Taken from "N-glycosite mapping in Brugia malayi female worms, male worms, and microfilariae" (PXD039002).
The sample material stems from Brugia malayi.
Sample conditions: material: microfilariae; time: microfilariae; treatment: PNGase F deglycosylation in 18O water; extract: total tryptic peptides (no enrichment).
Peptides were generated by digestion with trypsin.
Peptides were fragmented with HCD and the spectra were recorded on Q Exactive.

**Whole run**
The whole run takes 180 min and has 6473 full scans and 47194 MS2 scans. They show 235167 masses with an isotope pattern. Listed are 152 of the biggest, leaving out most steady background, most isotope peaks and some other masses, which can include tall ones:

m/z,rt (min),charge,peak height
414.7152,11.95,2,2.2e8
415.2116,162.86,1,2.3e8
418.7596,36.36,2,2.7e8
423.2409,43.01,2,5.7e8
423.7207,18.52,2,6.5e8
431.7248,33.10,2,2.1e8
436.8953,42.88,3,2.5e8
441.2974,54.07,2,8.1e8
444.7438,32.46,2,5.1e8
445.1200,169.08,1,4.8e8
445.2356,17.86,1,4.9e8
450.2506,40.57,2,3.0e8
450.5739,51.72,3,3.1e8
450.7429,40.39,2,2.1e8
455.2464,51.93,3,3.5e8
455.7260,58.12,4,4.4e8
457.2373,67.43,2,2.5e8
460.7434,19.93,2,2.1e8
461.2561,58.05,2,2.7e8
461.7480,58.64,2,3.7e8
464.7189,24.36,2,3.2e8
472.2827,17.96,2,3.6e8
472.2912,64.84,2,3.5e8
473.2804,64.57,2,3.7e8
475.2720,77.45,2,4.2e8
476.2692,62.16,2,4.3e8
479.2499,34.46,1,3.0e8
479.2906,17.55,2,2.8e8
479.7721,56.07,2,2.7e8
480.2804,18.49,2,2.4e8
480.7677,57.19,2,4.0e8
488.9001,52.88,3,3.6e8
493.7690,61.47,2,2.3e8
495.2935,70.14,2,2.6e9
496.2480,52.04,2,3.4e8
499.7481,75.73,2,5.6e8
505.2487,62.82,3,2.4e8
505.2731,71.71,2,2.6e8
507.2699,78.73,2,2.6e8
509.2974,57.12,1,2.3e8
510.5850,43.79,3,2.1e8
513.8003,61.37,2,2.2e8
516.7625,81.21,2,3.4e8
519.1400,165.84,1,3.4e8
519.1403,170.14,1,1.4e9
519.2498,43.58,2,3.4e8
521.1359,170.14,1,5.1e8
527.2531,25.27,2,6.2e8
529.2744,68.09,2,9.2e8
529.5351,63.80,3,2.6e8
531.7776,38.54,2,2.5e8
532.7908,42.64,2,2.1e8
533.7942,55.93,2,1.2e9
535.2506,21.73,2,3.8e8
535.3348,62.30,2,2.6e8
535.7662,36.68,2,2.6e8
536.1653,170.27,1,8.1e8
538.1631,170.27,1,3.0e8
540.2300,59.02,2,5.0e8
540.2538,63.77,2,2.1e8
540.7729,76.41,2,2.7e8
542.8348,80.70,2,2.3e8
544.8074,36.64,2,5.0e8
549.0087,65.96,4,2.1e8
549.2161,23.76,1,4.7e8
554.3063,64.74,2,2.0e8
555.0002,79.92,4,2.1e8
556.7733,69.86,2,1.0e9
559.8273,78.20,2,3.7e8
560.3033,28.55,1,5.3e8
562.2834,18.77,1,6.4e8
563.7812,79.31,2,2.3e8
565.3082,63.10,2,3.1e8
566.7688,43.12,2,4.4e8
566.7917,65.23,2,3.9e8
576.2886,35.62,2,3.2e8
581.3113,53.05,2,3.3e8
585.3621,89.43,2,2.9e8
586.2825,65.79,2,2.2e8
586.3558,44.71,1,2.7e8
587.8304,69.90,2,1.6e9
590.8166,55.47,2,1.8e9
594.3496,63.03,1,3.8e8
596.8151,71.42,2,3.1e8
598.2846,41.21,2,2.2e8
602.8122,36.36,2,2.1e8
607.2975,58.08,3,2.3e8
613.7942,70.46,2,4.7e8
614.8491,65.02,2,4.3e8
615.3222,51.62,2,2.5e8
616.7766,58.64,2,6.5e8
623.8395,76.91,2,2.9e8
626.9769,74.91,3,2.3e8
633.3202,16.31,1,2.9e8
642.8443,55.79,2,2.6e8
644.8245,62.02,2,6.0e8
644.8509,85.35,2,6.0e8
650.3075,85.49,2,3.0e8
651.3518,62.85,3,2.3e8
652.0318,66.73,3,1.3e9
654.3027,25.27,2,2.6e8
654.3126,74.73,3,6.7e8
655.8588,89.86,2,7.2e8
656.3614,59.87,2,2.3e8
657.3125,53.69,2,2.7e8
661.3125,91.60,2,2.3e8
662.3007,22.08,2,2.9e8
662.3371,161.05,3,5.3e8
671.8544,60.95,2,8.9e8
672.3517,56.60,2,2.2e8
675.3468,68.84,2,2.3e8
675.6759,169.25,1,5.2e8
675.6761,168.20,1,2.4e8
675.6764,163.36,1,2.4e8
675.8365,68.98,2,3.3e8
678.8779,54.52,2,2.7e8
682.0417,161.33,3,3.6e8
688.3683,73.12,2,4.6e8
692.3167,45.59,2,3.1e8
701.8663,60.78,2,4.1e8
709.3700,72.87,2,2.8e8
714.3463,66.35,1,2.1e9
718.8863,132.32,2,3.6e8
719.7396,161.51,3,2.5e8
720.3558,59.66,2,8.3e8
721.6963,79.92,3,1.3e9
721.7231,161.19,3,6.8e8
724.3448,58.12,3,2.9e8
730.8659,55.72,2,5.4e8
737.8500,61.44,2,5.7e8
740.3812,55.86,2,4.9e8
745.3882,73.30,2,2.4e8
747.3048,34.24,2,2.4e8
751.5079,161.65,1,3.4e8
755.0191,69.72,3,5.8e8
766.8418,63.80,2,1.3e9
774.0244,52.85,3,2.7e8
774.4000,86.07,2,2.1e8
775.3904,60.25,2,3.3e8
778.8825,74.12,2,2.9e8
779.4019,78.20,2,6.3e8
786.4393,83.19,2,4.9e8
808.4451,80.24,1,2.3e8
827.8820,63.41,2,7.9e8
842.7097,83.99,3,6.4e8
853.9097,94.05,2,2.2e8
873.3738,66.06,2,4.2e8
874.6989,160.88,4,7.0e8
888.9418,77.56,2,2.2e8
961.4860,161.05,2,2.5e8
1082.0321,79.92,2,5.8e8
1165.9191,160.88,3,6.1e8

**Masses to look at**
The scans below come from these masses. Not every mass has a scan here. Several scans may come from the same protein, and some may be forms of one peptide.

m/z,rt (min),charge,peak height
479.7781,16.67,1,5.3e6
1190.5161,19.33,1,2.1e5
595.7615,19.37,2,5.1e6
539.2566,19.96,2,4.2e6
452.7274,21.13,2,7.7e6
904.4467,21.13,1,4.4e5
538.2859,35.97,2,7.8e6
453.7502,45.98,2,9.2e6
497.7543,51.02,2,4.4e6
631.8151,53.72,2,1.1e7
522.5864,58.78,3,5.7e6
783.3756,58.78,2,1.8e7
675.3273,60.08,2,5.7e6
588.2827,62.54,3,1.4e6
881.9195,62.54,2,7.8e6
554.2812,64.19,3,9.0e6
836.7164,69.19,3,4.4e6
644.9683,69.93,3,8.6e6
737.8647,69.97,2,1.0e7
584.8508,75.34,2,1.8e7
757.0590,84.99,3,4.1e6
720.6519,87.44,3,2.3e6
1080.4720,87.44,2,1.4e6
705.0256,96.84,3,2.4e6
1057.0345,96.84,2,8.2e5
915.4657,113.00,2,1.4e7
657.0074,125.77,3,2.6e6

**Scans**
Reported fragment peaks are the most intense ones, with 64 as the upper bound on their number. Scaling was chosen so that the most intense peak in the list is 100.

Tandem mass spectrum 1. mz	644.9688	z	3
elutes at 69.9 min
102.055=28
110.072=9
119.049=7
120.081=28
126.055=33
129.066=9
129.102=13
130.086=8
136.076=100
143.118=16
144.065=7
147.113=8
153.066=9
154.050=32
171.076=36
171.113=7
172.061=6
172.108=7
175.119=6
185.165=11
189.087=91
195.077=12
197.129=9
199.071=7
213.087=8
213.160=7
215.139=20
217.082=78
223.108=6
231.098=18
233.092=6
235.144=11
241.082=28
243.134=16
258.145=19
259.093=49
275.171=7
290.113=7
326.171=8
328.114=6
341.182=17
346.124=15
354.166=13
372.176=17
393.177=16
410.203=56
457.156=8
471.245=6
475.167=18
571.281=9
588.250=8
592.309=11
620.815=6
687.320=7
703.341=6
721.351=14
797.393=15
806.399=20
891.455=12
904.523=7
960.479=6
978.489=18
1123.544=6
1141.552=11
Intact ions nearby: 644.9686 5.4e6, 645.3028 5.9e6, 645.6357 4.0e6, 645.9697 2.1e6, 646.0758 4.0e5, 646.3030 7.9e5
Possible identities: no peptide assigned

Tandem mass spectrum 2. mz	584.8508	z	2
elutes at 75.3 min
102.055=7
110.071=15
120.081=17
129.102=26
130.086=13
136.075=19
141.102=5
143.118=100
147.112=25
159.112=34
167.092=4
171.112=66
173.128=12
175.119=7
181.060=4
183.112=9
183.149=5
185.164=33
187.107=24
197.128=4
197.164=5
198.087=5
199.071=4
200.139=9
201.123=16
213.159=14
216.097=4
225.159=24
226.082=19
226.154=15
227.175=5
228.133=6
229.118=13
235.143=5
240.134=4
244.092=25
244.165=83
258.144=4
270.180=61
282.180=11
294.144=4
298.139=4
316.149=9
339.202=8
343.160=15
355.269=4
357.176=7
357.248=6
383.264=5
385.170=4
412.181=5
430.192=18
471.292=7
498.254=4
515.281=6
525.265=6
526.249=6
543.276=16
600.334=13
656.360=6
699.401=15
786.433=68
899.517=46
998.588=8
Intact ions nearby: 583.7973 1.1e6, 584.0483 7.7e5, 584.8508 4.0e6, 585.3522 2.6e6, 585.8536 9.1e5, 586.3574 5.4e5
Possible identities:
1) GLVLSVENIPK (99%)
Source protein: Bm2762, isoform a (bma-ssb-1, A0A0K0J7C2)
Annotated peaks: 147.11 (y1+), 244.17 (y2+), 357.25 (y3+), 471.29 (y4+), 600.33 (y5+), 699.40 (y6+), 786.43 (y7+), 899.52 (y8+), 998.59 (y9+), 171.11 (b2+), 270.18 (b3+), 383.26 (b4+), 129.10 (y1-H2O+), 130.09 (y1-NH3+), 226.15 (y2-H2O+), 143.12 (a2+), 355.27 (a4+), 159.11 (int(SV-CO)), 173.13 (int(LS-CO)), 183.11 (int(LS-H2O)), 185.16 (int(LV-CO)), 187.11 (int(SV)), 200.14 (int(NI-CO)), 201.12 (int(LS)), 213.16 (int(LV)), 216.10 (int(EN-CO)), 226.08 (int(EN-H2O)), 228.13 (int(NI)), 229.12 (int(VE)), 244.09 (int(EN)), 298.14 (int(SVE-H2O)), 316.15 (int(SVE)), 343.16 (int(VEN)), 357.18 (int(ENI)), 430.19 (int(SVEN)), 102.06 (Imm-E)

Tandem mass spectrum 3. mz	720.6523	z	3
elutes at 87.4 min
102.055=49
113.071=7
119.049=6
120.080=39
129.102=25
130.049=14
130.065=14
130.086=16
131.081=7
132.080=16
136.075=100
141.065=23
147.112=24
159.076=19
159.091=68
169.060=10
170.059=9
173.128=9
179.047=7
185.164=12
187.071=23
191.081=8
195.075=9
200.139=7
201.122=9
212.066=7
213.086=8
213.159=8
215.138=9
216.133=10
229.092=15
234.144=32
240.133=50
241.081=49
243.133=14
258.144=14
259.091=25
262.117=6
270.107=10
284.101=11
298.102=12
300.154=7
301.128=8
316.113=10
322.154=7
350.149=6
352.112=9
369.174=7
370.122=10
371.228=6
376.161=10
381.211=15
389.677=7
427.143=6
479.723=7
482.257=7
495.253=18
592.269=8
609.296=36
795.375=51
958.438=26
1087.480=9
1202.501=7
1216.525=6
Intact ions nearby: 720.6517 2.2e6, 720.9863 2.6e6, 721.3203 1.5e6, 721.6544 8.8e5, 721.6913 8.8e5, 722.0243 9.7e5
Possible identities:
1) GTVLEGEEEEEYWNNFSK (99%)
Source protein: Bm2762, isoform a (bma-ssb-1, A0A0K0J7C2)
Annotated peaks: 147.11 (y1+), 234.14 (y2+), 381.21 (y3+), 495.25 (y4+), 609.30 (y5+), 795.38 (y6+), 958.44 (y7+), 479.72 (y7++), 1087.48 (y8+), 1216.53 (y9+), 159.08 (b2+), 258.14 (b3+), 371.23 (b4+), 1202.50 (b11+), 129.10 (y1-H2O+), 130.09 (y1-NH3+), 216.13 (y2-H2O+), 592.27 (y5-NH3+), 389.68 (y6-NH3++), 141.07 (b2-H2O+), 240.13 (b3-H2O+), 482.26 (b5-H2O+), 131.08 (a2+), 169.06 (int(EG-H2O)), 173.13 (int(TV-CO)), 185.16 (int(VL-CO)), 187.07 (int(EG)), 201.12 (int(TV)), 213.16 (int(VL)), 215.14 (int(LE-CO)), 229.09 (int(NN)), 241.08 (int(EE-H2O)), 243.13 (int(LE)), 259.09 (int(EE)), 262.12 (int(NF)), 298.10 (int(EGE-H2O)), 300.15 (int(LEG)), 301.13 (int(WN)), 316.11 (int(EGE)), 322.15 (int(YW-CO)), 350.15 (int(YW)), 376.16 (int(NNF)), 102.06 (Imm-E), 120.08 (Imm-F), 136.08 (Imm-Y), 159.09 (Imm-W)

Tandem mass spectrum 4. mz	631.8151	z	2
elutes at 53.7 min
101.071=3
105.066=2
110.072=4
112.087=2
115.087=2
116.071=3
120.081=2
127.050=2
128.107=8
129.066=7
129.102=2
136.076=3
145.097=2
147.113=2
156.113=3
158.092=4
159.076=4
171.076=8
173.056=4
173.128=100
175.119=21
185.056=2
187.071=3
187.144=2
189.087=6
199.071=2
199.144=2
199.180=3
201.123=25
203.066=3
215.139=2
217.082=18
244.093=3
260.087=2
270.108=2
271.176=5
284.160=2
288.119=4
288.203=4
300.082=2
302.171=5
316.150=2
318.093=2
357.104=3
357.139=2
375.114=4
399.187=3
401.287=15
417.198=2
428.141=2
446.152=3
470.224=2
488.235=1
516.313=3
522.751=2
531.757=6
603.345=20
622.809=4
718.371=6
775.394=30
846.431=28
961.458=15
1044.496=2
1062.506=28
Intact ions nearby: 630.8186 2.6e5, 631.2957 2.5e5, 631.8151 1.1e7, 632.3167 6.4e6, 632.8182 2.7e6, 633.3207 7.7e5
Possible identities:
1) SITDAGDSDIIR (99%)
Source protein: Large ribosomal subunit protein eL30 (bma-rpl-30, A0A4E9EXJ4)
Annotated peaks: 175.12 (y1+), 288.20 (y2+), 401.29 (y3+), 516.31 (y4+), 603.35 (y5+), 718.37 (y6+), 775.39 (y7+), 846.43 (y8+), 961.46 (y9+), 1062.51 (y10+), 531.76 (y10++), 201.12 (b2+), 302.17 (b3+), 417.20 (b4+), 488.24 (b5+), 158.09 (y1-NH3+), 271.18 (y2-NH3+), 1044.50 (y10-H2O+), 522.75 (y10-H2O++), 284.16 (b3-H2O+), 399.19 (b4-H2O+), 470.22 (b5-H2O+), 173.13 (a2+), 622.81 (prec-H2O++), 101.07 (int(AG-CO)), 129.07 (int(AG)), 159.08 (int(DA-CO)), 173.06 (int(GD)), 185.06 (int(DS-H2O)), 187.07 (int(DA)), 187.14 (int(IT-CO)), 189.09 (int(TD-CO)), 199.07 (int(TD-H2O)), 203.07 (int(DS)), 215.14 (int(IT)), 217.08 (int(TD)), 244.09 (int(DAG)), 260.09 (int(GDS)), 270.11 (int(TDA-H2O)), 288.12 (int(TDA)), 300.08 (int(DSD-H2O)), 316.15 (int(SDI)), 318.09 (int(DSD)), 375.11 (int(GDSD)), 112.09 (Imm-R-NH3)

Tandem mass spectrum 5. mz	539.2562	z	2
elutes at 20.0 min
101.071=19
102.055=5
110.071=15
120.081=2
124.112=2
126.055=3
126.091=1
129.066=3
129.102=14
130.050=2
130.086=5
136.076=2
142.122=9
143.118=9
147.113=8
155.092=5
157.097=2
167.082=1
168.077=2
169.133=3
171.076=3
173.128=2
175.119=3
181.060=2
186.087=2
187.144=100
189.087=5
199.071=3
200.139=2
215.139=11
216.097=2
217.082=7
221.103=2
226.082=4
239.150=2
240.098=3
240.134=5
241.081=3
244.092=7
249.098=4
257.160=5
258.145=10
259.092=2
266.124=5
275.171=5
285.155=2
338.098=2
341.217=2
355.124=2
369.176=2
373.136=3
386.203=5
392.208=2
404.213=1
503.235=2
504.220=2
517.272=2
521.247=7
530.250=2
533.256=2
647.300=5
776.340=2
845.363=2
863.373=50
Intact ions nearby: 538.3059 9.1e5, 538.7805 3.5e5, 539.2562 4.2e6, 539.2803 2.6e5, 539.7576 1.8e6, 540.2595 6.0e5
Possible identities:
1) TISENEEQK (99%)
Source protein: Bm2762, isoform a (bma-ssb-1, A0A0K0J7C2)
Annotated peaks: 147.11 (y1+), 275.17 (y2+), 404.21 (y3+), 533.26 (y4+), 647.30 (y5+), 776.34 (y6+), 863.37 (y7+), 215.14 (b2+), 129.10 (y1-H2O+), 130.09 (y1-NH3+), 257.16 (y2-H2O+), 258.15 (y2-NH3+), 386.20 (y3-H2O+), 845.36 (y7-H2O+), 187.14 (a2+), 530.25 (prec-H2O++), 189.09 (int(SE-CO)), 199.07 (int(SE-H2O)), 216.10 (int(EN-CO)), 217.08 (int(SE)), 226.08 (int(EN-H2O)), 241.08 (int(EE-H2O)), 244.09 (int(EN)), 259.09 (int(EE)), 355.12 (int(ENE-H2O)), 373.14 (int(ENE)), 101.07 (Imm-Q), 102.06 (Imm-E)

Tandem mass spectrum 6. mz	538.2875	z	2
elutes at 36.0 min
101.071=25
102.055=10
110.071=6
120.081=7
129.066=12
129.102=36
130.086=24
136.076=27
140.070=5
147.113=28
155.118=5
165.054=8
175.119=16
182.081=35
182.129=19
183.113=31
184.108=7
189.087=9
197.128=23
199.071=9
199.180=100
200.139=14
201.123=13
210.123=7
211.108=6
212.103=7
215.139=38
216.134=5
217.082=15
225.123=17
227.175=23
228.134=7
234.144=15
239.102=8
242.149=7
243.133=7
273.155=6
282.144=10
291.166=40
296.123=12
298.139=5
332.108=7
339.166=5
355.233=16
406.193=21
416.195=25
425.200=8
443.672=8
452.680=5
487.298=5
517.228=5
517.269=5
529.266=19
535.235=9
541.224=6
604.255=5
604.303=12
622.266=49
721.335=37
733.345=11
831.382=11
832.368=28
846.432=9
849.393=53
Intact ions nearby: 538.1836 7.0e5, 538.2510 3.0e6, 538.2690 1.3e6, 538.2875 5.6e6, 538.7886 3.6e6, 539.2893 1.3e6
Possible identities:
1) LIQVSEDGSK (99%)
Source protein: Bm2762, isoform a (bma-ssb-1, A0A0K0J7C2)
Annotated peaks: 147.11 (y1+), 234.14 (y2+), 291.17 (y3+), 406.19 (y4+), 535.24 (y5+), 622.27 (y6+), 721.34 (y7+), 849.39 (y8+), 425.20 (y8++), 227.18 (b2+), 355.23 (b3+), 129.10 (y1-H2O+), 130.09 (y1-NH3+), 216.13 (y2-H2O+), 273.16 (y3-H2O+), 517.23 (y5-H2O+), 604.26 (y6-H2O+), 831.38 (y8-H2O+), 832.37 (y8-NH3+), 416.20 (y8-H2O++), 199.18 (a2+), 189.09 (int(SE-CO)), 199.07 (int(SE-H2O)), 200.14 (int(QV-CO)), 217.08 (int(SE)), 228.13 (int(QV)), 242.15 (int(IQ)), 332.11 (int(SED)), 101.07 (Imm-Q), 102.06 (Imm-E)
Probably co-isolated: QTIESLNDR (2+), giving 175.12 (y1+), 517.27 (y4+), 604.30 (y5+), 733.35 (y6+), 846.43 (y7+)

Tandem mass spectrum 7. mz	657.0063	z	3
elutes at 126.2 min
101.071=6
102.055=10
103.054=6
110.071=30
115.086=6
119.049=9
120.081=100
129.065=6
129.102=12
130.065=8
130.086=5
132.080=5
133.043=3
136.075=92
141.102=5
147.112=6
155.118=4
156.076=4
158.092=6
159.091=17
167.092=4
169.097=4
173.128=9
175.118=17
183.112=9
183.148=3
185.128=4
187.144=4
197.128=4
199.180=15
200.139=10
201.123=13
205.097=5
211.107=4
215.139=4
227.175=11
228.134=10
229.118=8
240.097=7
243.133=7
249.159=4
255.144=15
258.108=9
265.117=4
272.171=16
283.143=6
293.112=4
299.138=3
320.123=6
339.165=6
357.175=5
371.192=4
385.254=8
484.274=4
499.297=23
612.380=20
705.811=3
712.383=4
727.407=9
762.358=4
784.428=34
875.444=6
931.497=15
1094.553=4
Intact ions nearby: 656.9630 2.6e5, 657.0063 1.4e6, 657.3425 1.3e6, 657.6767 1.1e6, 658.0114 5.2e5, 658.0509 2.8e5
Possible identities:
1) IIEQVEYYFGDINLPR (99%)
Source protein: Bm2762, isoform a (bma-ssb-1, A0A0K0J7C2)
Annotated peaks: 175.12 (y1+), 272.17 (y2+), 385.25 (y3+), 499.30 (y4+), 612.38 (y5+), 727.41 (y6+), 784.43 (y7+), 931.50 (y8+), 1094.55 (y9+), 227.18 (b2+), 484.27 (b4+), 712.38 (b6+), 875.44 (b7+), 158.09 (y1-NH3+), 255.14 (y2-NH3+), 199.18 (a2+), 200.14 (int(QV-CO)), 201.12 (int(VE-CO)), 205.10 (int(FG)), 211.11 (int(VE-H2O)), 215.14 (int(IE-CO)), 228.13 (int(QV)), 229.12 (int(VE)), 240.10 (int(EQ-H2O)), 243.13 (int(IE)), 258.11 (int(EQ)), 265.12 (int(EY-CO)), 293.11 (int(EY)), 320.12 (int(FGD)), 339.17 (int(EQV-H2O)), 357.18 (int(EQV)), 371.19 (int(IEQ)), 101.07 (Imm-Q), 102.06 (Imm-E), 120.08 (Imm-F), 136.08 (Imm-Y)

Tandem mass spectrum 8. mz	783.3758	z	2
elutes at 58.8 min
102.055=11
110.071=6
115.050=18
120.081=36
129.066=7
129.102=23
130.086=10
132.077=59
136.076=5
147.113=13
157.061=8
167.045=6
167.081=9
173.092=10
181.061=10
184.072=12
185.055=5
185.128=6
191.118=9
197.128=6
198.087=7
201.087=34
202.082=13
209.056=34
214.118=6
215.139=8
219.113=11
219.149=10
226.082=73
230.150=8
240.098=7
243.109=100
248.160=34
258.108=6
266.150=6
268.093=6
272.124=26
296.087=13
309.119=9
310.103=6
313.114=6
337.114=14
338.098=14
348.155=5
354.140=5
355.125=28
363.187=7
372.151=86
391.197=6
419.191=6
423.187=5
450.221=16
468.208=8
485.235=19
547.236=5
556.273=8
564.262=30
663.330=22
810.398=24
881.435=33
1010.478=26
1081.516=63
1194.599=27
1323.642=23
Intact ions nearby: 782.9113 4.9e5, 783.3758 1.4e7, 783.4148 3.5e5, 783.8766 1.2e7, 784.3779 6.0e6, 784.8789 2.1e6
Possible identities:
1) NQEIAEAFVNSDTK (99%)
Source protein: Bm2762, isoform a (bma-ssb-1, A0A0K0J7C2)
Annotated peaks: 147.11 (y1+), 248.16 (y2+), 363.19 (y3+), 450.22 (y4+), 564.26 (y5+), 663.33 (y6+), 810.40 (y7+), 881.44 (y8+), 1010.48 (y9+), 1081.52 (y10+), 1194.60 (y11+), 1323.64 (y12+), 243.11 (b2+), 372.15 (b3+), 485.24 (b4+), 556.27 (b5+), 129.10 (y1-H2O+), 130.09 (y1-NH3+), 230.15 (y2-H2O+), 547.24 (y5-NH3+), 226.08 (b2-NH3+), 354.14 (b3-H2O+), 355.13 (b3-NH3+), 468.21 (b4-NH3+), 173.09 (int(AE-CO)), 184.07 (int(NS-H2O)), 185.13 (int(IA)), 191.12 (int(AF-CO)), 201.09 (int(AE)), 202.08 (int(NS)), 214.12 (int(VN)), 219.11 (int(AF)), 240.10 (int(QE-H2O)), 258.11 (int(QE)), 272.12 (int(AEA)), 348.16 (int(EAF)), 419.19 (int(AEAF)), 102.06 (Imm-E), 120.08 (Imm-F)

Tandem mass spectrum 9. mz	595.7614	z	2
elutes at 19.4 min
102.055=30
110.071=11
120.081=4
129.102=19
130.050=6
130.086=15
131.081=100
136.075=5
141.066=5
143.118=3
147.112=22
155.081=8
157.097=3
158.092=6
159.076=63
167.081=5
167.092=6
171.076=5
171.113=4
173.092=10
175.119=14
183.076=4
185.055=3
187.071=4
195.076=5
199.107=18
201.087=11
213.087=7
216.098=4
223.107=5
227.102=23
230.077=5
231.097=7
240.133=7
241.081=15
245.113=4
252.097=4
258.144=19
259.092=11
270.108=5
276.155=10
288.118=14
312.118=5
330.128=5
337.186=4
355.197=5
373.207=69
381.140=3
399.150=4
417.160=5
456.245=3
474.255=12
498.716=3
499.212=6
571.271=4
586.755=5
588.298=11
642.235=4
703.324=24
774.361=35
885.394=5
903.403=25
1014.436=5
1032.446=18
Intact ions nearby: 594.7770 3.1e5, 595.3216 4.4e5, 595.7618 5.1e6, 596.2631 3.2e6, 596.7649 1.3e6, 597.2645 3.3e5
Possible identities:
1) SAEEADNTPEK (99%)
Source protein: Bm2762, isoform a (bma-ssb-1, A0A0K0J7C2)
Annotated peaks: 147.11 (y1+), 276.16 (y2+), 373.21 (y3+), 474.26 (y4+), 588.30 (y5+), 703.32 (y6+), 774.36 (y7+), 903.40 (y8+), 1032.45 (y9+), 159.08 (b2+), 288.12 (b3+), 417.16 (b4+), 129.10 (y1-H2O+), 130.09 (y1-NH3+), 258.14 (y2-H2O+), 355.20 (y3-H2O+), 456.25 (y4-H2O+), 571.27 (y5-NH3+), 885.39 (y8-H2O+), 1014.44 (y9-H2O+), 141.07 (b2-H2O+), 270.11 (b3-H2O+), 399.15 (b4-H2O+), 131.08 (a2+), 586.76 (prec-H2O++), 171.11 (int(TP-CO)), 173.09 (int(AE-CO)), 183.08 (int(AE-H2O)), 187.07 (int(AD)), 199.11 (int(TP)), 201.09 (int(AE)), 216.10 (int(NT)), 227.10 (int(PE)), 230.08 (int(DN)), 231.10 (int(EE-CO)), 241.08 (int(EE-H2O)), 259.09 (int(EE)), 312.12 (int(AEE-H2O)), 330.13 (int(AEE)), 102.06 (Imm-E)

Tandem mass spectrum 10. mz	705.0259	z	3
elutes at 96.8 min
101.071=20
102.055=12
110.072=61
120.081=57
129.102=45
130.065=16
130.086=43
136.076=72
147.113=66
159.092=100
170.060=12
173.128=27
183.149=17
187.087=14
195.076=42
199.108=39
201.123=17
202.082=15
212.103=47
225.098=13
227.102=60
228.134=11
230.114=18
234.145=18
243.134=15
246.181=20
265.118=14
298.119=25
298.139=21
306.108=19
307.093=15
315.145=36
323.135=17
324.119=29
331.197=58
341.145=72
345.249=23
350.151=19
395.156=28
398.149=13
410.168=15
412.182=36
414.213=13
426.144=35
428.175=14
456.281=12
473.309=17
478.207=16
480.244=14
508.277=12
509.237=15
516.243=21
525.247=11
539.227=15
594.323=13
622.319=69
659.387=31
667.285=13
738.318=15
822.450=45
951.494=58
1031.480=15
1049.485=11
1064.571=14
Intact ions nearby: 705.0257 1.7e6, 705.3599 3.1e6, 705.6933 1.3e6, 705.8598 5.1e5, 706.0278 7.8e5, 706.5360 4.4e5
Possible identities:
1) NPEAPLPENSLEYWQVVK (99%)
Source protein: Bm2762, isoform a (bma-ssb-1, A0A0K0J7C2)
Annotated peaks: 147.11 (y1+), 246.18 (y2+), 345.25 (y3+), 173.13 (y3++), 473.31 (y4+), 659.39 (y5+), 822.45 (y6+), 951.49 (y7+), 1064.57 (y8+), 212.10 (b2+), 341.15 (b3+), 412.18 (b4+), 509.24 (b5+), 622.32 (b6+), 1049.49 (b10+), 129.10 (y1-H2O+), 130.09 (y1-NH3+), 456.28 (y4-NH3+), 195.08 (b2-NH3+), 323.14 (b3-H2O+), 324.12 (b3-NH3+), 395.16 (b4-NH3+), 1031.48 (b10-H2O+), 594.32 (a6+), 199.11 (int(PE-CO)), 201.12 (int(SL)), 202.08 (int(NS)), 227.10 (int(PE)), 228.13 (int(QV)), 243.13 (int(LE)), 298.14 (int(PEA)), 315.15 (int(WQ)), 350.15 (int(YW)), 414.21 (int(WQV)), 428.18 (int(PENS)), 478.21 (int(YWQ)), 508.28 (int(PEAPL)), 101.07 (Imm-Q), 102.06 (Imm-E), 136.08 (Imm-Y), 159.09 (Imm-W)

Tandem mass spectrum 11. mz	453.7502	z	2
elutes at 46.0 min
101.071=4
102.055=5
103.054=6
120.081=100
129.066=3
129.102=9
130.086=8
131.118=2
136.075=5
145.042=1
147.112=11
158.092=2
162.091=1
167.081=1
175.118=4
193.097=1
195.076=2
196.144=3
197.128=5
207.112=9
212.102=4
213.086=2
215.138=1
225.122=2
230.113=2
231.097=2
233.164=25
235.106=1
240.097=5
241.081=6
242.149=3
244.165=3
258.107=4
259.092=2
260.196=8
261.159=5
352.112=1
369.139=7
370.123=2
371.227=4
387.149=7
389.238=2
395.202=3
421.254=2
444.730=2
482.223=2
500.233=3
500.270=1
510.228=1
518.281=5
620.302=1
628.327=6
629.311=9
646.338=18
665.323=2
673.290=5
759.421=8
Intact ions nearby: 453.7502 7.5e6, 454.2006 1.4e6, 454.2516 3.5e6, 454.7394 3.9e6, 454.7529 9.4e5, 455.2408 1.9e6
Possible identities:
1) FLQEEIK (99%)
Source protein: Bm2762, isoform a (bma-ssb-1, A0A0K0J7C2)
Annotated peaks: 147.11 (y1+), 260.20 (y2+), 389.24 (y3+), 518.28 (y4+), 646.34 (y5+), 759.42 (y6+), 261.16 (b2+), 129.10 (y1-H2O+), 130.09 (y1-NH3+), 371.23 (y3-H2O+), 500.27 (y4-H2O+), 628.33 (y5-H2O+), 629.31 (y5-NH3+), 233.16 (a2+), 230.11 (int(QE-CO)), 231.10 (int(EE-CO)), 240.10 (int(QE-H2O)), 241.08 (int(EE-H2O)), 242.15 (int(LQ)), 258.11 (int(QE)), 259.09 (int(EE)), 369.14 (int(QEE-H2O)), 387.15 (int(QEE)), 500.23 (int(LQEE)), 101.07 (Imm-Q), 102.06 (Imm-E), 120.08 (Imm-F)

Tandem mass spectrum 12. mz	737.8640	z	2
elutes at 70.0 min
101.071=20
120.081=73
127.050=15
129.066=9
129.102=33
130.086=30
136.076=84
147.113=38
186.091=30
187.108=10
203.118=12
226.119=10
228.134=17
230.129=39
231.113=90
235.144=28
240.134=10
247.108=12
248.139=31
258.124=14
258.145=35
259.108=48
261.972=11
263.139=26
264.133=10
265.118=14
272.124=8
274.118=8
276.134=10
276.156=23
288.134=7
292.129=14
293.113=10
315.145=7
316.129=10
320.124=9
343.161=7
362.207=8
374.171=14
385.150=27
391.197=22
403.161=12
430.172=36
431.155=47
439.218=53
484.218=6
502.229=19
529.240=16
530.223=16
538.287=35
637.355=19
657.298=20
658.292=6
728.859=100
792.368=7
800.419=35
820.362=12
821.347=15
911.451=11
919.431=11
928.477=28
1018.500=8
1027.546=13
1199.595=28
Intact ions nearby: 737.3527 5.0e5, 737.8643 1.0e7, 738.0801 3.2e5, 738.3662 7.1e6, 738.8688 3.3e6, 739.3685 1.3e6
Possible identities:
1) QFGDVQYVVYEK (99%)
Source protein: Bm2762, isoform a (bma-ssb-1, A0A0K0J7C2)
Annotated peaks: 147.11 (y1+), 276.16 (y2+), 439.22 (y3+), 538.29 (y4+), 637.36 (y5+), 800.42 (y6+), 928.48 (y7+), 1027.55 (y8+), 276.13 (b2+), 129.10 (y1-H2O+), 130.09 (y1-NH3+), 258.15 (y2-H2O+), 911.45 (y7-NH3+), 258.12 (b2-H2O+), 259.11 (b2-NH3+), 315.15 (b3-H2O+), 316.13 (b3-NH3+), 430.17 (b4-H2O+), 431.16 (b4-NH3+), 529.24 (b5-H2O+), 530.22 (b5-NH3+), 657.30 (b6-H2O+), 820.36 (b7-H2O+), 821.35 (b7-NH3+), 919.43 (b8-H2O+), 1018.50 (b9-H2O+), 101.07 (a1+), 248.14 (a2+), 728.86 (prec-H2O++), 228.13 (int(VQ)), 235.14 (int(YV-CO)), 263.14 (int(YV)), 264.13 (int(QY-CO)), 265.12 (int(YE-CO)), 272.12 (int(GDV)), 292.13 (int(QY)), 293.11 (int(YE)), 320.12 (int(FGD)), 343.16 (int(DVQ)), 362.21 (int(YVV)), 391.20 (int(VQY)), 120.08 (Imm-F), 136.08 (Imm-Y)

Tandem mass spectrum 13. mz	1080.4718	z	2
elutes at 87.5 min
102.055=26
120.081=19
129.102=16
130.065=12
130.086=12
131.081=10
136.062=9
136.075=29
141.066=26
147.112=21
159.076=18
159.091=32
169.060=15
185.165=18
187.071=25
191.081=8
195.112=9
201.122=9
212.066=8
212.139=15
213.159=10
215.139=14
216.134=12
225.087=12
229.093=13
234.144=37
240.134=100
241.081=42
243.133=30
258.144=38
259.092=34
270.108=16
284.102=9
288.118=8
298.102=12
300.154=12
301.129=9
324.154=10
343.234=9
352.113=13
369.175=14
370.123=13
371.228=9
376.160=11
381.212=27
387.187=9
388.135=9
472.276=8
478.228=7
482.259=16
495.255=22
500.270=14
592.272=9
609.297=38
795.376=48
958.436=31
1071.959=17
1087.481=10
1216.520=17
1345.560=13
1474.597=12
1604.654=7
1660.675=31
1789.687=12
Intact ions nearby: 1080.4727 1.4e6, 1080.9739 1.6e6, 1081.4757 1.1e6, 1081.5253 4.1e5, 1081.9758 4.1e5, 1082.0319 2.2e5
The same neutral mass as scan 3, in a different charge state and at about the same time. The peaks in common include that scan's y2+, y3+, y4+, y5+, y6+, y7+, y8+ and y9+.
Possible identities:
1) GTVLEGEEEEEYWNNFSK (99%)
Source protein: Bm2762, isoform a (bma-ssb-1, A0A0K0J7C2)
Annotated peaks: 147.11 (y1+), 234.14 (y2+), 381.21 (y3+), 495.26 (y4+), 609.30 (y5+), 795.38 (y6+), 958.44 (y7+), 1087.48 (y8+), 1216.52 (y9+), 1345.56 (y10+), 1474.60 (y11+), 1660.68 (y13+), 159.08 (b2+), 258.14 (b3+), 371.23 (b4+), 500.27 (b5+), 129.10 (y1-H2O+), 130.09 (y1-NH3+), 216.13 (y2-H2O+), 478.23 (y4-NH3+), 592.27 (y5-NH3+), 141.07 (b2-H2O+), 240.13 (b3-H2O+), 482.26 (b5-H2O+), 131.08 (a2+), 343.23 (a4+), 472.28 (a5+), 1071.96 (prec-NH3++), 169.06 (int(EG-H2O)), 185.17 (int(VL-CO)), 187.07 (int(EG)), 201.12 (int(TV)), 213.16 (int(VL)), 215.14 (int(LE-CO)), 229.09 (int(NN)), 241.08 (int(EE-H2O)), 243.13 (int(LE)), 259.09 (int(EE)), 300.15 (int(LEG)), 301.13 (int(WN)), 370.12 (int(EEE-H2O)), 376.16 (int(NNF)), 388.14 (int(EEE)), 102.06 (Imm-E), 120.08 (Imm-F), 136.08 (Imm-Y), 159.09 (Imm-W)

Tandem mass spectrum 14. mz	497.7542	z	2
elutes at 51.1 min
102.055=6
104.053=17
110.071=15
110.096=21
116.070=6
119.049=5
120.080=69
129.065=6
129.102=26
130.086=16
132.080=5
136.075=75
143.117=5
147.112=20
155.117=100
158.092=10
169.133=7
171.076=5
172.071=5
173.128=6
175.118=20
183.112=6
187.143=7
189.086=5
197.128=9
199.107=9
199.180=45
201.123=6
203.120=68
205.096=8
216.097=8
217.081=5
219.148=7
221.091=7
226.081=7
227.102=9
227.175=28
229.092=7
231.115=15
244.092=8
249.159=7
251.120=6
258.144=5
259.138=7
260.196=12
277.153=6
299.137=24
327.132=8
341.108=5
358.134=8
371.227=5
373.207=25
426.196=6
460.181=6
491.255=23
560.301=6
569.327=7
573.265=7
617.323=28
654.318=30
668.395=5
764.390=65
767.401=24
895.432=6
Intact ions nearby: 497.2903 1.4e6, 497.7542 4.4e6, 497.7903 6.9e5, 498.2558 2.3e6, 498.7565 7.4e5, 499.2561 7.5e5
Possible identities:
1) VMFGGNELK (99%)
Source protein: Bm2762, isoform a (bma-ssb-1, A0A0K0J7C2)
Annotated peaks: 147.11 (y1+), 260.20 (y2+), 560.30 (y5+), 617.32 (y6+), 764.39 (y7+), 895.43 (y8+), 231.12 (b2+), 129.10 (y1-H2O+), 130.09 (y1-NH3+), 371.23 (y3-H2O+), 203.12 (a2+), 229.09 (int(GGN)), 358.13 (int(GGNE)), 102.06 (Imm-E), 104.05 (Imm-M), 120.08 (Imm-F)

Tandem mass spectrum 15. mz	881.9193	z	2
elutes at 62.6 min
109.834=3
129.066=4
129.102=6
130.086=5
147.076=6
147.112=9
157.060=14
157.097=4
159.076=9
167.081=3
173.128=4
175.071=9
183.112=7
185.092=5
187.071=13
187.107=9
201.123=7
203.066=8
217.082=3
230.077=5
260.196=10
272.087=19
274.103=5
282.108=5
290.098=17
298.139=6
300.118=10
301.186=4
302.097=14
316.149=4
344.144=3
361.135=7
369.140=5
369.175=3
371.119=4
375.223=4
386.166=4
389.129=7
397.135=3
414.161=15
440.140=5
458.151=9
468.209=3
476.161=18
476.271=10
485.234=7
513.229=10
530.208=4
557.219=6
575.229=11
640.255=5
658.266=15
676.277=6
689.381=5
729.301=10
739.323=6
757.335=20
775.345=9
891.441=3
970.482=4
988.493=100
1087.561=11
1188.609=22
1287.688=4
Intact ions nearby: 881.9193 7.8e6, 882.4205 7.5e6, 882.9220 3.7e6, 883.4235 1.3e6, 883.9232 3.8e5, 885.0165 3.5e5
Possible identities:
1) SSDADVTVPSDNVTDLK (99%)
Source protein: Bm2762, isoform a (bma-ssb-1, A0A0K0J7C2)
Annotated peaks: 147.11 (y1+), 260.20 (y2+), 375.22 (y3+), 476.27 (y4+), 689.38 (y6+), 891.44 (y8+), 988.49 (y9+), 1087.56 (y10+), 1188.61 (y11+), 175.07 (b2+), 290.10 (b3+), 361.14 (b4+), 476.16 (b5+), 575.23 (b6+), 676.28 (b7+), 775.35 (b8+), 129.10 (y1-H2O+), 130.09 (y1-NH3+), 970.48 (y9-H2O+), 157.06 (b2-H2O+), 272.09 (b3-H2O+), 458.15 (b5-H2O+), 557.22 (b6-H2O+), 658.27 (b7-H2O+), 757.34 (b8-H2O+), 147.08 (a2+), 157.10 (int(PS-CO)), 159.08 (int(DA-CO)), 167.08 (int(PS-H2O)), 173.13 (int(VT-CO)), 183.11 (int(VT-H2O)), 185.09 (int(PS)), 187.07 (int(DA)), 201.12 (int(VT)), 203.07 (int(SD)), 217.08 (int(TD)), 230.08 (int(DN)), 274.10 (int(SDA)), 282.11 (int(PSD-H2O)), 298.14 (int(DVT-H2O)), 300.12 (int(PSD)), 302.10 (int(DAD)), 316.15 (int(DVT)), 389.13 (int(SDAD)), 414.16 (int(PSDN)), 513.23 (int(PSDNV))

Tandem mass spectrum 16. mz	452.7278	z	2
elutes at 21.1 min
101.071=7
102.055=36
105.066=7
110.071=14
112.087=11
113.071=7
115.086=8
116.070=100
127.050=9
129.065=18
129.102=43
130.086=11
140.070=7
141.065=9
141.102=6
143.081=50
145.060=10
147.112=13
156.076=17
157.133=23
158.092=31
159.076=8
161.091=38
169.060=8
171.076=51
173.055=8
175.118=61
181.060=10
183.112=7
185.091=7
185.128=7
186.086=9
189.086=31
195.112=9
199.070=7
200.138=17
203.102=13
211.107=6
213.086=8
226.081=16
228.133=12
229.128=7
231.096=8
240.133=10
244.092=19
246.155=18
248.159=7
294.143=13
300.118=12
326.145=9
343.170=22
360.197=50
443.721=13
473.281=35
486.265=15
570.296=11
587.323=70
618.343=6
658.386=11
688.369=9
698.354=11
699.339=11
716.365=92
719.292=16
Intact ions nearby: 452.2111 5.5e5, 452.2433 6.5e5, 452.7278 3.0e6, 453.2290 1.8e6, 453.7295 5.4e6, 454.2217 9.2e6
Possible identities:
1) STENINAR (99%)
Source protein: Large ribosomal subunit protein eL30 (bma-rpl-30, A0A4E9EXJ4)
Annotated peaks: 175.12 (y1+), 246.16 (y2+), 360.20 (y3+), 473.28 (y4+), 587.32 (y5+), 716.37 (y6+), 189.09 (b2+), 158.09 (y1-NH3+), 229.13 (y2-NH3+), 343.17 (y3-NH3+), 570.30 (y5-NH3+), 698.35 (y6-H2O+), 699.34 (y6-NH3+), 171.08 (b2-H2O+), 300.12 (b3-H2O+), 161.09 (a2+), 443.72 (prec-H2O++), 186.09 (int(NA)), 200.14 (int(NI-CO)), 203.10 (int(TE-CO)), 213.09 (int(TE-H2O)), 226.08 (int(EN-H2O)), 228.13 (int(NI)), 231.10 (int(TE)), 244.09 (int(EN)), 102.06 (Imm-E), 112.09 (Imm-R-NH3)

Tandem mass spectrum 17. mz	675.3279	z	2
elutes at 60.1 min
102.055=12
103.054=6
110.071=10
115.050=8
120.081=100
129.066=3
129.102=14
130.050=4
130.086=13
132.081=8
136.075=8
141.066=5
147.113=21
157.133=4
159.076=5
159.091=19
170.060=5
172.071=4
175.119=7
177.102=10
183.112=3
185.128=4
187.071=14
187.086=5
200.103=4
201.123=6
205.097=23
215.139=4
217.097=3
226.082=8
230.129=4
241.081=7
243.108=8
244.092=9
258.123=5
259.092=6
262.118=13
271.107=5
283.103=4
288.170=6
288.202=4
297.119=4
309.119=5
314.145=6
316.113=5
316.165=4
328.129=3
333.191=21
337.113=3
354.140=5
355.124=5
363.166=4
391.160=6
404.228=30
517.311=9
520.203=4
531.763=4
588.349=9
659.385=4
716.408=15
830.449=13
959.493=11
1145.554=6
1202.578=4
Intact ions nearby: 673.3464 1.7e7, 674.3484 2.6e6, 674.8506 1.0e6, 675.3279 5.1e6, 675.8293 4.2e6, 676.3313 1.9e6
Possible identities:
1) FGGEENGAAIAWK (99%)
Source protein: Bm2762, isoform a (bma-ssb-1, A0A0K0J7C2)
Annotated peaks: 147.11 (y1+), 333.19 (y2+), 404.23 (y3+), 517.31 (y4+), 588.35 (y5+), 659.39 (y6+), 716.41 (y7+), 830.45 (y8+), 959.49 (y9+), 1145.55 (y11+), 1202.58 (y12+), 205.10 (b2+), 262.12 (b3+), 391.16 (b4+), 520.20 (b5+), 129.10 (y1-H2O+), 130.09 (y1-NH3+), 316.17 (y2-NH3+), 187.09 (b2-H2O+), 177.10 (a2+), 363.17 (a4+), 115.05 (int(GG)), 129.07 (int(GA)), 157.13 (int(AI-CO)), 159.08 (int(GE-CO)), 172.07 (int(NG)), 185.13 (int(AI)), 187.07 (int(GE)), 200.10 (int(GAA)), 226.08 (int(EN-H2O)), 230.13 (int(AW-CO)), 241.08 (int(EE-H2O)), 243.11 (int(NGA)), 244.09 (int(EN)), 258.12 (int(AW)), 259.09 (int(EE)), 314.15 (int(NGAA)), 316.11 (int(GEE)), 102.06 (Imm-E), 120.08 (Imm-F), 159.09 (Imm-W)

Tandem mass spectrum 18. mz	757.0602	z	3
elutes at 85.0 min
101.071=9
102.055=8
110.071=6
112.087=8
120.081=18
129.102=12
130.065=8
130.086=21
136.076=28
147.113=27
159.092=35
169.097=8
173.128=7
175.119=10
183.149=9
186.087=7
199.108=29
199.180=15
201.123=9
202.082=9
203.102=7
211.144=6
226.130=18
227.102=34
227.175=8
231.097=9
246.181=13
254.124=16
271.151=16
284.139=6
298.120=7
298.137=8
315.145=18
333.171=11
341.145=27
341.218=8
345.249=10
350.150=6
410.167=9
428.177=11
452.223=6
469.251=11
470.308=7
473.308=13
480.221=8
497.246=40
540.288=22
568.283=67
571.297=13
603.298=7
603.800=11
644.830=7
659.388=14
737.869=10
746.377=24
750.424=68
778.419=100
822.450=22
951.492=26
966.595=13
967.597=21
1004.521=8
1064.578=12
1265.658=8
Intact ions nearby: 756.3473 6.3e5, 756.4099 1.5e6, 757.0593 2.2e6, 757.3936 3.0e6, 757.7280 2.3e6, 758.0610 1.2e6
Against scan 10, this peptide measures about 156.10 Da heavier. Recurring here: that scan's y2+, y3+, y3++, y4+, y5+, y6+, y7+ and y8+. Shifted by that mass: that scan's b3+ to 497.25 (b4+ here), b4+ to 568.28 (b5+ here), b6+ to 778.42 (b7+ here).
Possible identities:
1) RNPEAPLPENSLEYWQVVK (99%)
Source protein: Bm2762, isoform a (bma-ssb-1, A0A0K0J7C2)
Annotated peaks: 147.11 (y1+), 246.18 (y2+), 345.25 (y3+), 173.13 (y3++), 473.31 (y4+), 659.39 (y5+), 822.45 (y6+), 951.49 (y7+), 1064.58 (y8+), 1265.66 (y10+), 746.38 (y12++), 271.15 (b2+), 497.25 (b4+), 568.28 (b5+), 333.17 (b6++), 778.42 (b7+), 1004.52 (b9+), 603.30 (b11++), 129.10 (y1-H2O+), 130.09 (y1-NH3+), 737.87 (y12-NH3++), 254.12 (b2-NH3+), 480.22 (b4-NH3+), 469.25 (a4+), 540.29 (a5+), 750.42 (a7+), 169.10 (int(AP)), 183.15 (int(PL-CO)), 199.11 (int(PE-CO)), 201.12 (int(SL)), 202.08 (int(NS)), 211.14 (int(PL)), 227.10 (int(PE)), 298.14 (int(PEA)), 315.15 (int(WQ)), 341.15 (int(NPE)), 350.15 (int(YW)), 428.18 (int(PENS)), 101.07 (Imm-Q), 102.06 (Imm-E), 112.09 (Imm-R-NH3), 136.08 (Imm-Y), 159.09 (Imm-W)

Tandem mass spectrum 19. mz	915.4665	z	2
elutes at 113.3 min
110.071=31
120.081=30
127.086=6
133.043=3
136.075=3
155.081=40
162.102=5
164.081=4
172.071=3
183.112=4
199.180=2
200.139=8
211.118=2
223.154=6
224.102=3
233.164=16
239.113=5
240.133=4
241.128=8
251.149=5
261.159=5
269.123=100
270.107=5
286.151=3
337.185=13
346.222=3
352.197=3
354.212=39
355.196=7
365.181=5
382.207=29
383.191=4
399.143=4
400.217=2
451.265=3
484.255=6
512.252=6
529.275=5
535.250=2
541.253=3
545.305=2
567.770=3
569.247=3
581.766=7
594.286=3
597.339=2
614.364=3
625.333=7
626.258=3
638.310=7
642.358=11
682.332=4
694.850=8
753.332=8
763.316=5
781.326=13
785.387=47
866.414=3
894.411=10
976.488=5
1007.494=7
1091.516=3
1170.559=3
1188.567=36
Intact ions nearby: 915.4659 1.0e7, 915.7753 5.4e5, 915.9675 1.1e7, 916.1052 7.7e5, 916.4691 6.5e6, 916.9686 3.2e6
Possible identities: unassigned

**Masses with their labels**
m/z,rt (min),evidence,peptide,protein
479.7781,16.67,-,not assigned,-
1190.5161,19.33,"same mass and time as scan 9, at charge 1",SAEEADNTPEK,bma-ssb-1
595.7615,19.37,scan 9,SAEEADNTPEK,bma-ssb-1
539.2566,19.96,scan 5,TISENEEQK,bma-ssb-1
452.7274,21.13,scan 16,STENINAR,bma-rpl-30
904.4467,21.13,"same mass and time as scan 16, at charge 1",STENINAR,bma-rpl-30
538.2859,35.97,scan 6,LIQVSEDGSK,bma-ssb-1
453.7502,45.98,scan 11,FLQEEIK,bma-ssb-1
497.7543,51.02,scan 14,VMFGGNELK,bma-ssb-1
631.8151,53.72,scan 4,SITDAGDSDIIR,bma-rpl-30
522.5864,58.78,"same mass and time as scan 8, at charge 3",NQEIAEAFVNSDTK,bma-ssb-1
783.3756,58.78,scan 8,NQEIAEAFVNSDTK,bma-ssb-1
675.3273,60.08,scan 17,FGGEENGAAIAWK,bma-ssb-1
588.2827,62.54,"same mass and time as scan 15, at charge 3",SSDADVTVPSDNVTDLK,bma-ssb-1
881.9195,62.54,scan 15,SSDADVTVPSDNVTDLK,bma-ssb-1
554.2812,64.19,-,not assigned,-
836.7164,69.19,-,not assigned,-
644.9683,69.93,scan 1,not assigned,-
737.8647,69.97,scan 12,QFGDVQYVVYEK,bma-ssb-1
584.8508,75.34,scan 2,GLVLSVENIPK,bma-ssb-1
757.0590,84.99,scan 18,RNPEAPLPENSLEYWQVVK,bma-ssb-1
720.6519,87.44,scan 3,GTVLEGEEEEEYWNNFSK,bma-ssb-1
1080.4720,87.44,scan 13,GTVLEGEEEEEYWNNFSK,bma-ssb-1
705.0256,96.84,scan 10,NPEAPLPENSLEYWQVVK,bma-ssb-1
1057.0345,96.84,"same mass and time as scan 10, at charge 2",NPEAPLPENSLEYWQVVK,bma-ssb-1
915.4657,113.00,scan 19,not assigned,-
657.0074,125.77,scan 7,IIEQVEYYFGDINLPR,bma-ssb-1

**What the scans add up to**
- Scans 2, 3, 5, 6, 7, 8, 9, 10, 11, 12, 13, 14, 15, 17 and 18: 14 peptides of Bm2762, isoform a (bma-ssb-1, A0A0K0J7C2). These scans cover residues 34-50, 66-81, 84-90, 126-135, 138-156, 209-222, 279-289, 303-314, 323-335, 346-372, 411-421 and 426-434 of its 445 residues.
- Scans 4 and 16: 2 peptides of Large ribosomal subunit protein eL30 (bma-rpl-30, A0A4E9EXJ4). These scans cover residues 61-68 and 146-157 of its 164 residues.